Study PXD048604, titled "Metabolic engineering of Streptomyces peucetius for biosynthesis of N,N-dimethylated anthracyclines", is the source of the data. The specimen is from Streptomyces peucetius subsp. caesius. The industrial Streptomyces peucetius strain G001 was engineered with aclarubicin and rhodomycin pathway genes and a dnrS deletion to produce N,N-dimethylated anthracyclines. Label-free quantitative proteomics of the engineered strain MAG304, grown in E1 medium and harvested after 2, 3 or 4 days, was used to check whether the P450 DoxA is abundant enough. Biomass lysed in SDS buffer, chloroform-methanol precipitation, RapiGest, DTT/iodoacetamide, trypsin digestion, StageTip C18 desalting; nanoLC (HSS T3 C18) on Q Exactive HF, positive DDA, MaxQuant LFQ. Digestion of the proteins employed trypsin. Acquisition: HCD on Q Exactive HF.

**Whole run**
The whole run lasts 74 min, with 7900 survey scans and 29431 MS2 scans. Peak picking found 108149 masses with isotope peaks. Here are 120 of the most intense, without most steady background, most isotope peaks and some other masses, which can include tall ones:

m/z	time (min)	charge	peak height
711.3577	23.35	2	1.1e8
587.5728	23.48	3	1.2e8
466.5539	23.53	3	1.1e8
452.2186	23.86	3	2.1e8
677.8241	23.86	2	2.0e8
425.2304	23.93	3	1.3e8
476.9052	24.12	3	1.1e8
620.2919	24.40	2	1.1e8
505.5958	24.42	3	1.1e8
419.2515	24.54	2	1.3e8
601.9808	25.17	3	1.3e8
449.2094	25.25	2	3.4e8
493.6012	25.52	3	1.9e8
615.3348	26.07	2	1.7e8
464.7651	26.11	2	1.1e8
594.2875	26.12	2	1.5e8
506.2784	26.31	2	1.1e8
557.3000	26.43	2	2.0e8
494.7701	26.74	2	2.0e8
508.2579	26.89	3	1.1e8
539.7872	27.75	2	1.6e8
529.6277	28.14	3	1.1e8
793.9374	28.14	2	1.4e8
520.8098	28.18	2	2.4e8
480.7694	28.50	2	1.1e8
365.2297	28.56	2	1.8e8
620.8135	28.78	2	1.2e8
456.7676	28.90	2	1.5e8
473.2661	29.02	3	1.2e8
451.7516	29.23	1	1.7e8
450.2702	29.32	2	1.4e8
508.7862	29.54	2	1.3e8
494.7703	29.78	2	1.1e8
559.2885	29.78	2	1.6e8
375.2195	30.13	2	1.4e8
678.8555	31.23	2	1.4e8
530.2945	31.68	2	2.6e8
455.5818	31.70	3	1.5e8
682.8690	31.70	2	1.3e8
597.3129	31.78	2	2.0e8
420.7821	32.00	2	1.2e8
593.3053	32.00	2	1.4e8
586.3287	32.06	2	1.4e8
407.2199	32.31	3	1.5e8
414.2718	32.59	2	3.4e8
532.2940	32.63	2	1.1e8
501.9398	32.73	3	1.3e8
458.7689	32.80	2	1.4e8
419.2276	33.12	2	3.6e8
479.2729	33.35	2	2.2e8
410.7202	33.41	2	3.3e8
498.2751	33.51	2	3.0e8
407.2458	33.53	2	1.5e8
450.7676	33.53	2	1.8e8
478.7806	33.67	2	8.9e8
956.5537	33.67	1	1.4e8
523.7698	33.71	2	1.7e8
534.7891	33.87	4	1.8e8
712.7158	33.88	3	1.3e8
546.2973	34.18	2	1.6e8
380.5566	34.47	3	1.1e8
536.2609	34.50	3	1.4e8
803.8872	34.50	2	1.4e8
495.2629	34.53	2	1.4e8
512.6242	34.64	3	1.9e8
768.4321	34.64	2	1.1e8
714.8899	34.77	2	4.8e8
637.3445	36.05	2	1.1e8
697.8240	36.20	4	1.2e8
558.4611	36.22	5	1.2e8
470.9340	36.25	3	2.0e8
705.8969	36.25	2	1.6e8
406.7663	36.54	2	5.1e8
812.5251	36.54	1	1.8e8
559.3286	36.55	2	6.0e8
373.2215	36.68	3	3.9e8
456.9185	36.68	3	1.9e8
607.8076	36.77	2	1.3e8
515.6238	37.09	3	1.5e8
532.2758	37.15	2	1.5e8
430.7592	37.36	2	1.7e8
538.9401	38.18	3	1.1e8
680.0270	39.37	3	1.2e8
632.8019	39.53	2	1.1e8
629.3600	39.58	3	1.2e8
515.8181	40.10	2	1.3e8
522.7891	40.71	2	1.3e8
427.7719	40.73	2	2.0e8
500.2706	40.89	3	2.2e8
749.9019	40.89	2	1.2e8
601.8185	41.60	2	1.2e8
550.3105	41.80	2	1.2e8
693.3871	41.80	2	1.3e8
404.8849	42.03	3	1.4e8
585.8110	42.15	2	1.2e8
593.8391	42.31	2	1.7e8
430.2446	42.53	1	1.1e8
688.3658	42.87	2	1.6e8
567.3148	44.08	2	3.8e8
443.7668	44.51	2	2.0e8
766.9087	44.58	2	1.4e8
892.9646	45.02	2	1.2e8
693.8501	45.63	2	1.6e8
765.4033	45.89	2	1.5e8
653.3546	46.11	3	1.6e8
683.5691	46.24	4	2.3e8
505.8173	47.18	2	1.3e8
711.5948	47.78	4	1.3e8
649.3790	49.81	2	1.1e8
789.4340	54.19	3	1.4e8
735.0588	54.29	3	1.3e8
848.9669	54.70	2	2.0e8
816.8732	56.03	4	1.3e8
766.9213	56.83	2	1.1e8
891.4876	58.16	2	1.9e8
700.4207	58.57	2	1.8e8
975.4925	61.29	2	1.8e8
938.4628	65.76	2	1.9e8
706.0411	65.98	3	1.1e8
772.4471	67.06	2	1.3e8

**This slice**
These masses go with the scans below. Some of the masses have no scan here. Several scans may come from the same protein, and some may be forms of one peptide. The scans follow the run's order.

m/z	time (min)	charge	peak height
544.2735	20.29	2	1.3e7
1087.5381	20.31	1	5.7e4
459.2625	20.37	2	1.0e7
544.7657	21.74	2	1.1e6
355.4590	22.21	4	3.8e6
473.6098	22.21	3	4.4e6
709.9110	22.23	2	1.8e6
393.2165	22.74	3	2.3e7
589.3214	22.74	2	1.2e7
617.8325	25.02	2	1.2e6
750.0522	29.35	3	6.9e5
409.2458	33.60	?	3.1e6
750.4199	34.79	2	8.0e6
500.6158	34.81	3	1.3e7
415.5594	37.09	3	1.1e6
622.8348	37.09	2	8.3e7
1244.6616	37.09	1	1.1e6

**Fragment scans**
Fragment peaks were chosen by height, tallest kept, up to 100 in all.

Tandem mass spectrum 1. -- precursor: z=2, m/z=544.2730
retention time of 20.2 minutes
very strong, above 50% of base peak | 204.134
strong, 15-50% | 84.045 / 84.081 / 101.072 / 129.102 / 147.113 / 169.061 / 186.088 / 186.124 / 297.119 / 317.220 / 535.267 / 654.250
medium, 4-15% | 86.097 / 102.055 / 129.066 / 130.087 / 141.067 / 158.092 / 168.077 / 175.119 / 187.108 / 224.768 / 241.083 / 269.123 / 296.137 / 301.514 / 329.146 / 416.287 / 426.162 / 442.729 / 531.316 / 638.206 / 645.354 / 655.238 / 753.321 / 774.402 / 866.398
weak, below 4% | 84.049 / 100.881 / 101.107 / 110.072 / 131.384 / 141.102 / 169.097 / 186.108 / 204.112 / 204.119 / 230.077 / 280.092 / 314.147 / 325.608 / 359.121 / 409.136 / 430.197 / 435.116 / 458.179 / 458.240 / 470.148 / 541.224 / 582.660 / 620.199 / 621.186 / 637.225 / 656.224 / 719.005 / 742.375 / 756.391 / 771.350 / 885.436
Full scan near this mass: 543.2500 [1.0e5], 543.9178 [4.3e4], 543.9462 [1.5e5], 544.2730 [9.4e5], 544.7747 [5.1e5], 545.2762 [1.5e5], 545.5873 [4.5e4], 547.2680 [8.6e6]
Call: QGQENDVIGK, 99%
Ion assignments: imm E-H2O (84.05), imm K-NH3 (84.08), imm L/I (86.10), a1 (101.07), imm K (101.11), imm E (102.06), y1-H2O (129.10), y1-NH3 (130.09), y1 (147.11), a2 (158.09), b2-H2O (168.08), b2-NH3 (169.06), b2 (186.09), y2-H2O (186.12), y2-NH3 (187.11), y2 (204.13), int. ND (230.08), b3-H2O (296.14), b3-NH3 (297.12), b3 (314.15), y3 (317.22), int. NDV (329.15), int. END (359.12), y4 (416.29), b4-NH3 (426.16), y8-H2O^2 (442.73), y5 (531.32), p-H2O^2 (535.27), y6 (645.35), b6-H2O (654.25), b6-NH3 (655.24), b7-H2O (753.32), y7-H2O (756.39), y7 (774.40), b8-H2O (866.40), y8-NH3 (885.44)

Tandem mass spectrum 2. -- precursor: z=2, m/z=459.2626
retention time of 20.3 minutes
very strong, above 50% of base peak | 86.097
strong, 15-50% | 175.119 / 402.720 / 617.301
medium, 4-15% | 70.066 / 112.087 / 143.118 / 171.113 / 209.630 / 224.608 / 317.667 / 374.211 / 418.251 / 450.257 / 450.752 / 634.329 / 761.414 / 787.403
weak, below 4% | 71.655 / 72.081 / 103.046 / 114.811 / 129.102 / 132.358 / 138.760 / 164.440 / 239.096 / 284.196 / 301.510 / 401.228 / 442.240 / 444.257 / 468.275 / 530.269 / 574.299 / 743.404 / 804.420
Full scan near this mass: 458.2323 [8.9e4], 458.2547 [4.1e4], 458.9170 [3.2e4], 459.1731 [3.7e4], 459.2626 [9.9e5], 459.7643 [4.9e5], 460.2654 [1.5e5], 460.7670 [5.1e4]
Call: LGISESRR, 80%; or another sequence or form, 20%
Ion assignments: imm L/I (86.10), imm R-NH3 (112.09), a2 (143.12), b2 (171.11), y1 (175.12), b3 (284.20), y5^2 (317.67), y6^2 (374.21), y3-NH3 (401.23), y7^2 (402.72), y3 (418.25), p-H2O^2 (450.26), p-NH3^2 (450.75), y4-NH3 (530.27), y5-NH3 (617.30), y5 (634.33), b7 (743.40), y7-NH3 (787.40), y7 (804.42)

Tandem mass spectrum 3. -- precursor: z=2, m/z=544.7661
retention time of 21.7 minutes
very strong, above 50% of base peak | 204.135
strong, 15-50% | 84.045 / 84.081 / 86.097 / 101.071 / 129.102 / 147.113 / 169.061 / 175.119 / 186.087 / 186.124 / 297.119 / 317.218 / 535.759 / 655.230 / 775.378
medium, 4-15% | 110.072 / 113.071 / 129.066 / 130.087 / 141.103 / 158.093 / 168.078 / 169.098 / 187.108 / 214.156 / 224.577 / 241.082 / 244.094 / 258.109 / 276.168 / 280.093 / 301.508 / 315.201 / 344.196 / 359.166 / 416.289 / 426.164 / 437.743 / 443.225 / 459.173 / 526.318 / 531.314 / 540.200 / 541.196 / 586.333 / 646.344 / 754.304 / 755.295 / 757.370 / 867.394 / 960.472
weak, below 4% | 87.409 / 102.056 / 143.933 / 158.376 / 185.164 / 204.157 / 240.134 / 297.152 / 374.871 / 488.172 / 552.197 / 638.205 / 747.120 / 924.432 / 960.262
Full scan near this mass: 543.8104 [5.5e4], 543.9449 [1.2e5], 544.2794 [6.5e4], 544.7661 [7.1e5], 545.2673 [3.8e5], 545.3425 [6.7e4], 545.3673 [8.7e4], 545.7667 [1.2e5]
Relative to scan 1, the neutral mass is about 0.99 Da heavier. Shared peaks include that scan's b2, y1, y2, y3, y4 and y5. Moved by the same mass: that scan's y6 to 646.34, y7 to 775.38.
Call: QGQEN[+0.9840]DVIGK, 99%
Ion assignments: imm E-H2O (84.05), imm K-NH3 (84.08), imm L/I (86.10), a1 (101.07), imm E (102.06), y1-H2O (129.10), y1-NH3 (130.09), y1 (147.11), a2 (158.09), b2-H2O (168.08), b2-NH3 (169.06), b2 (186.09), y2-H2O (186.12), y2-NH3 (187.11), y2 (204.14), int. QE (258.11), b3-NH3 (297.12), y3 (317.22), y4 (416.29), b4-NH3 (426.16), y8-H2O^2 (443.23), int. EN[+0.9840]DV (459.17), y5 (531.31), p-H2O^2 (535.76), b5-H2O (540.20), b5-NH3 (541.20), y6 (646.34), b6-H2O (655.23), b7-H2O (754.30), b7-NH3 (755.30), y7-H2O (757.37), y7 (775.38), b8-H2O (867.39), y9 (960.47)

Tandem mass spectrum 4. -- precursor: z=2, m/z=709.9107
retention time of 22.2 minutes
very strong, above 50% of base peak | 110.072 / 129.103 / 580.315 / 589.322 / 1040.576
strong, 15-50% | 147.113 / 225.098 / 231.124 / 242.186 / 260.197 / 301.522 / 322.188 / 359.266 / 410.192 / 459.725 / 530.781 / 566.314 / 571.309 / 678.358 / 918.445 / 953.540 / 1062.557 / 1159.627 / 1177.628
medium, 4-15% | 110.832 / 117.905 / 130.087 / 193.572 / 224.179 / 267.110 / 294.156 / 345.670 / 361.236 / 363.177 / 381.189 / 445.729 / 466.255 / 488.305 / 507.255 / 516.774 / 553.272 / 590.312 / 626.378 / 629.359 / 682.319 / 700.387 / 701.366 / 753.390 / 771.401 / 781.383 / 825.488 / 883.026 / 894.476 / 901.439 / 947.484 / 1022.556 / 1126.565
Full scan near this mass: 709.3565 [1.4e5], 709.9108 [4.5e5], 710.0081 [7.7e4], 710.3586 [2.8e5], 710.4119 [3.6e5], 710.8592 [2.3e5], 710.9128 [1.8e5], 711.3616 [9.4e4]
Call: LKHSGASLHEVIK, 99%
Ion assignments: imm H (110.07), y1-H2O (129.10), y1-NH3 (130.09), y1 (147.11), b2-H2O (224.18), int. HS (225.10), b2 (242.19), y2 (260.20), int. HE (267.11), y3 (359.27), b3-H2O (361.24), b9^2 (466.26), y4 (488.31), b10^2 (530.78), b11-H2O^2 (571.31), b11^2 (580.32), y11^2 (589.32), y7 (825.49), y9 (953.54), y10-H2O (1022.56), y10 (1040.58), b11 (1159.63), y11 (1177.63)

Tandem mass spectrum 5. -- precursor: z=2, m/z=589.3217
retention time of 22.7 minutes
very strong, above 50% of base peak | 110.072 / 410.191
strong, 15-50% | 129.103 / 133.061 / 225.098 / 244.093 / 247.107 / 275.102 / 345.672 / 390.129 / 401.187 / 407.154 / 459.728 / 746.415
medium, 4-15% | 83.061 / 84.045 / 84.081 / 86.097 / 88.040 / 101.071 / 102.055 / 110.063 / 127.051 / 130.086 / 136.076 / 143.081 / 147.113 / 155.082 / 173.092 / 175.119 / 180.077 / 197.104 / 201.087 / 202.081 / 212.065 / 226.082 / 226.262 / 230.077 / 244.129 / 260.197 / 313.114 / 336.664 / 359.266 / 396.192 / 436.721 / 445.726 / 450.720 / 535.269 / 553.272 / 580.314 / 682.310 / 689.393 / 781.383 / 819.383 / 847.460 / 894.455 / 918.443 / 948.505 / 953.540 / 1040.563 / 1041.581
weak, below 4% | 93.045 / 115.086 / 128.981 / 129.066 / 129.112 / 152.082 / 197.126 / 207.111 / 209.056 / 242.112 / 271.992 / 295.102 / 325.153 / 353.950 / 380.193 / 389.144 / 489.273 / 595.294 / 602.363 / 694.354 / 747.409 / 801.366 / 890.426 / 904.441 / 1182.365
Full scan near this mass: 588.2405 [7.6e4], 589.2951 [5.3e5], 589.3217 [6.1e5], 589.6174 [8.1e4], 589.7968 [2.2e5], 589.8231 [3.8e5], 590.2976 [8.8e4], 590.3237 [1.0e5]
Against scan 4, the neutral mass is about 241.18 Da lighter. Recurring here: that scan's y1, y2, y3, y9 and y10. Shifted by that mass, divided by the ion's charge: scan 4's b9^2 to 345.67 (b7^2 here), b10^2 to 410.19 (b8^2 here), b11 to 918.44 (b9 here), b11^2 to 459.73 (b9^2 here).
Call: HSGASLHEVIK, 99%
Ion assignments: imm E-H2O (84.05), imm K-NH3 (84.08), imm L/I (86.10), int. GA-CO (101.07), imm E (102.06), imm H (110.07), int. GA (129.07), y1-H2O (129.10), y1-NH3 (130.09), y1 (147.11), a2 (197.10), b2 (225.10), y2 (260.20), b7-H2O^2 (336.66), b7^2 (345.67), y3 (359.27), int. LHE (380.19), b8-H2O^2 (401.19), b8^2 (410.19), b9-H2O^2 (450.72), b9^2 (459.73), b6-H2O (535.27), b6 (553.27), p-H2O^2 (580.31), b8-H2O (801.37), b8 (819.38), b9 (918.44), y9 (953.54), y10 (1040.56)

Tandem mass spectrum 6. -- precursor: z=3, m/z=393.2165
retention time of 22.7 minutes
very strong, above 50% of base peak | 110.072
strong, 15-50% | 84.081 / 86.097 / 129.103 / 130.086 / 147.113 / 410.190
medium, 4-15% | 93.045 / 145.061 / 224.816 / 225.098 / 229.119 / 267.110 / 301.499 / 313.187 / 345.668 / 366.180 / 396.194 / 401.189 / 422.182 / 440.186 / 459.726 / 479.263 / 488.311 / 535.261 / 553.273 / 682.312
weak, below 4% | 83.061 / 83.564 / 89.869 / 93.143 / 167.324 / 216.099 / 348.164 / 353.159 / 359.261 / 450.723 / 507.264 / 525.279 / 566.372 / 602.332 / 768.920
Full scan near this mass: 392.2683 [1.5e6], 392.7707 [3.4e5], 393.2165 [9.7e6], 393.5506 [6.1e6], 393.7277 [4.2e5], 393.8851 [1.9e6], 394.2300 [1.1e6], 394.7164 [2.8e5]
Same neutral mass as scan 5, at another charge and at about the same time. Recurring here: that scan's b2, b6, b7^2, b8^2, b9^2, y1 and y3.
Call: HSGASLHEVIK, 99%
Ion assignments: imm K-NH3 (84.08), imm L/I (86.10), imm H (110.07), y1-H2O (129.10), y1-NH3 (130.09), int. SG (145.06), y1 (147.11), int. SGA (216.10), b2 (225.10), int. EV (229.12), int. HE (267.11), y5^2 (313.19), b7^2 (345.67), b4 (353.16), y3 (359.26), b8-H2O^2 (401.19), b8^2 (410.19), b5-H2O (422.18), b5 (440.19), b9-H2O^2 (450.72), b9^2 (459.73), int. LHEV (479.26), y4 (488.31), b10-H2O^2 (507.26), a6 (525.28), b6-H2O (535.26), b6 (553.27)

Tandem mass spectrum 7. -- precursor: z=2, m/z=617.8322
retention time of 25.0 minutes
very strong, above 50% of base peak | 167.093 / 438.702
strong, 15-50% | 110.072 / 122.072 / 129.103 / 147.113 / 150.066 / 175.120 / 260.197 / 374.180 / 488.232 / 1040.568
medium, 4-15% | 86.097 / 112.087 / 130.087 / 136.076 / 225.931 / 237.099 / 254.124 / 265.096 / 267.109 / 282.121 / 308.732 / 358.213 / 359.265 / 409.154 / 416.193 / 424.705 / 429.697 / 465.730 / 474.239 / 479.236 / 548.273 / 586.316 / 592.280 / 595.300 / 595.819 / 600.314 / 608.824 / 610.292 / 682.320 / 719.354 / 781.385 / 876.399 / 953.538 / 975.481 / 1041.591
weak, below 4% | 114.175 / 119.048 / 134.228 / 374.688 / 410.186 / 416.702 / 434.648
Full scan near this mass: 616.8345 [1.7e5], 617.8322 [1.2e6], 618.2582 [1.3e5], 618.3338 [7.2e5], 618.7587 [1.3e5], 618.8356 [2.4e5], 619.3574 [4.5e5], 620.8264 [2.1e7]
Relative to scan 5, the neutral mass is about 57.02 Da heavier. The peaks in common include scan 5's y1, y2, y3, y9 and y10. Moved by the same mass, divided by the ion's charge: scan 5's b2 to 282.12, b6 to 610.29, b7^2 to 374.18, b8 to 876.40, b8^2 to 438.70.
Call: H[+57.0215]SGASLHEVIK, 55%; or [+57.0215]-HSGASLHEVIK, 35%
These differ only in where the modification sits.
Ion assignments for the leading candidate: imm L/I (86.10), imm H (110.07), y1-H2O (129.10), y1-NH3 (130.09), y1 (147.11), a1 (167.09), a2 (254.12), y2 (260.20), int. HE (267.11), b2 (282.12), y3 (359.27), b7^2 (374.18), b4 (410.19), b8-H2O^2 (429.70), b8^2 (438.70), b9-H2O^2 (479.24), b9^2 (488.23), b6-H2O (592.28), p-H2O^2 (608.82), b6 (610.29), b8 (876.40), y9 (953.54), b9 (975.48), y10 (1040.57)

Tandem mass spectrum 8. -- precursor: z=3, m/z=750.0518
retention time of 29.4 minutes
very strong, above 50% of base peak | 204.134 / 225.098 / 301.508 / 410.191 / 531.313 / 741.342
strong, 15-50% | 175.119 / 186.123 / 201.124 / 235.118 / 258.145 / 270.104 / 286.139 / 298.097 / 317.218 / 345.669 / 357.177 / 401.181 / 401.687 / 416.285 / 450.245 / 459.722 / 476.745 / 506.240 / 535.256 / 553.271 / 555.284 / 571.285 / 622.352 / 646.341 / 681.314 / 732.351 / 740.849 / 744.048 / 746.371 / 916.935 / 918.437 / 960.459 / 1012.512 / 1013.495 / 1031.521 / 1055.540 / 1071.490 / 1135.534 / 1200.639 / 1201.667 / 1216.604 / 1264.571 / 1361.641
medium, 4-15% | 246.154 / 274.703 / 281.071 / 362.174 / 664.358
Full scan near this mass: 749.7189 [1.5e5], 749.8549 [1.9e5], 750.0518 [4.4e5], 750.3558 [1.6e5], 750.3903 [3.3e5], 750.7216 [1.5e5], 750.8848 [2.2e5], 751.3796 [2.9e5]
Call: HSGASLHEVIKQGQEN[+0.9840]DVIGK at M+1, 90%
Ion assignments: y2-H2O (186.12), int. SL (201.12), y2 (204.13), b2 (225.10), y3 (317.22), b7^2 (345.67), b8-H2O^2 (401.18), b8-H2O^2+i (401.69), b8^2 (410.19), y4 (416.29), b9^2 (459.72), y5 (531.31), b6-H2O (535.26), b6 (553.27), y6 (646.34), p-NH3^3 (744.05), b9 (918.44), y9 (960.46), b19-H2O^2 (1013.50), b10 (1031.52), y20^2 (1055.54), y10-NH3 (1071.49), y11 (1216.60)

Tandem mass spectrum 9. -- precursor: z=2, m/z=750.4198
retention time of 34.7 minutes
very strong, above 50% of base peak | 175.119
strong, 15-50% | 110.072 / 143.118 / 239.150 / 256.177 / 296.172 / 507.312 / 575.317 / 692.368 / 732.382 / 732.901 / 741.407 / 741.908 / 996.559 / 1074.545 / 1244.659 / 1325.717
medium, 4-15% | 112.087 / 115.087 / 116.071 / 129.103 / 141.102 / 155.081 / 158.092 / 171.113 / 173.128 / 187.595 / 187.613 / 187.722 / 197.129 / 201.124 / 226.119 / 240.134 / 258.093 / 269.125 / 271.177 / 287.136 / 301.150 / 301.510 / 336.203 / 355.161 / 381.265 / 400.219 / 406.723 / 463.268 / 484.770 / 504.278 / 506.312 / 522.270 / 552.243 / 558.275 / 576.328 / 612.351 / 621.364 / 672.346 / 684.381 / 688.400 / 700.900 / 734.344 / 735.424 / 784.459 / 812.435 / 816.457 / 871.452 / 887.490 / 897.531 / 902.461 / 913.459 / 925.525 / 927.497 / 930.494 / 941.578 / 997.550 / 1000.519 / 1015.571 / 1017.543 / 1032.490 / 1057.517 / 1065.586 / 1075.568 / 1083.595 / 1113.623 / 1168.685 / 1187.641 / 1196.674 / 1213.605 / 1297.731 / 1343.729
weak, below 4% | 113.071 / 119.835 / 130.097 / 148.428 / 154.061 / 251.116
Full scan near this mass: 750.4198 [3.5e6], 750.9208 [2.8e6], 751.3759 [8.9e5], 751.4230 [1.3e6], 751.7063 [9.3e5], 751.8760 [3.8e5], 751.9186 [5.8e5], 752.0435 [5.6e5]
Call: VRGLGSNQIASLER, 99%
Ion assignments: imm R-NH3 (112.09), int. GL-CO (143.12), y1-NH3 (158.09), int. GL (171.11), int. SL-CO (173.13), y1 (175.12), int. SL (201.12), b2-NH3 (239.15), b2 (256.18), y2-NH3 (287.14), b3-NH3 (296.17), y3-NH3 (400.22), b8^2 (406.72), b9^2 (463.27), y4 (504.28), y5 (575.32), b7 (684.38), y6 (688.40), y13-NH3^2 (692.37), p-H2O^2 (741.41), p-NH3^2 (741.91), b8 (812.44), y7 (816.46), a9 (897.53), b9 (925.53), y8 (930.49), b10 (996.56), y9-NH3 (1000.52), y9 (1017.54), y10-NH3 (1057.52), b11-H2O (1065.59), y10 (1074.55), b11 (1083.60), a12 (1168.69), y11 (1187.64), b12 (1196.67), y12 (1244.66), a13 (1297.73), b13 (1325.72)

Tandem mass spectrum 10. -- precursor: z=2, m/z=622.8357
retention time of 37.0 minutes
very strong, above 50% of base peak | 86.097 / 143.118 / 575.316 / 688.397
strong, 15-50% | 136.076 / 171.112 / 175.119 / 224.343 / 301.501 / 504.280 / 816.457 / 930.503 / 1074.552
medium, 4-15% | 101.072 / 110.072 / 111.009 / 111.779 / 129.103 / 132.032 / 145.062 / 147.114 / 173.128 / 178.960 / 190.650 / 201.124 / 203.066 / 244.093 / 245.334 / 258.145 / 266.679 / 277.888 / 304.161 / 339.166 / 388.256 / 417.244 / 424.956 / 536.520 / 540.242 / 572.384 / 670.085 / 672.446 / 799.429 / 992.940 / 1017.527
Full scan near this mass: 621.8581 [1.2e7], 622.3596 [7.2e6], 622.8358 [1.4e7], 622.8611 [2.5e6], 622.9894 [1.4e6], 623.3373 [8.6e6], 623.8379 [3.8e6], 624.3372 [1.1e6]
Compared with scan 9, this peptide measures about 255.17 Da lighter. The peaks in common include that scan's y1, y4, y5, y6, y7, y8, y9 and y10.
Call: GLGSNQIASLER, 99%
Ion assignments: imm L/I (86.10), imm Q (101.07), a2 (143.12), int. GS (145.06), b2 (171.11), int. SL-CO (173.13), y1 (175.12), int. SL (201.12), int. LGS (258.15), y2 (304.16), y3 (417.24), y4 (504.28), b6-NH3 (540.24), y5 (575.32), y6 (688.40), y7-NH3 (799.43), y7 (816.46), y8 (930.50), y9 (1017.53), y10 (1074.55)

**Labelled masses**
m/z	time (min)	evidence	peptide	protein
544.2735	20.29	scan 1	QGQENDVIGK	Integration host factor (A0ABY6I266)
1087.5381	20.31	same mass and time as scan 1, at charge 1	QGQENDVIGK	Integration host factor (A0ABY6I266)
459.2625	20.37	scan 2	LGISESRR (uncertain)	Integration host factor (A0ABY6I266), if the peptide is right
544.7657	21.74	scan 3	QGQEN[+0.9840]DVIGK	Integration host factor (A0ABY6I266)
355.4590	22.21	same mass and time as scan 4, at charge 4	LKHSGASLHEVIK	Integration host factor (A0ABY6I266)
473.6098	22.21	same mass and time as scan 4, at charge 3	LKHSGASLHEVIK	Integration host factor (A0ABY6I266)
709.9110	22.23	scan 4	LKHSGASLHEVIK	Integration host factor (A0ABY6I266)
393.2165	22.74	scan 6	HSGASLHEVIK	Integration host factor (A0ABY6I266)
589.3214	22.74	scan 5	HSGASLHEVIK	Integration host factor (A0ABY6I266)
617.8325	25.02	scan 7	H[+57.0215]SGASLHEVIK (site uncertain)	Integration host factor (A0ABY6I266)
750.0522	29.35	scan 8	HSGASLHEVIKQGQEN[+0.9840]DVIGK at M+1	Integration host factor (A0ABY6I266)
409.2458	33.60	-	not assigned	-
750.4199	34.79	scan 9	VRGLGSNQIASLER	Integration host factor (A0ABY6I266)
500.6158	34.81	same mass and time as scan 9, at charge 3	VRGLGSNQIASLER	Integration host factor (A0ABY6I266)
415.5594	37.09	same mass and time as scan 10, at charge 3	GLGSNQIASLER	Integration host factor (A0ABY6I266)
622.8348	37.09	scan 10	GLGSNQIASLER	Integration host factor (A0ABY6I266)
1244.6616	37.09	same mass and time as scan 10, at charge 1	GLGSNQIASLER	Integration host factor (A0ABY6I266)

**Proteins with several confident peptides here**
- Scans 1, 3, 4, 5, 6, 7, 8, 9 and 10: 6 peptides of Integration host factor (OGH68_06040, A0ABY6I266). These scans cover residues 32-54 and 87-100 of its 107 residues. Scan 2 may belong here too.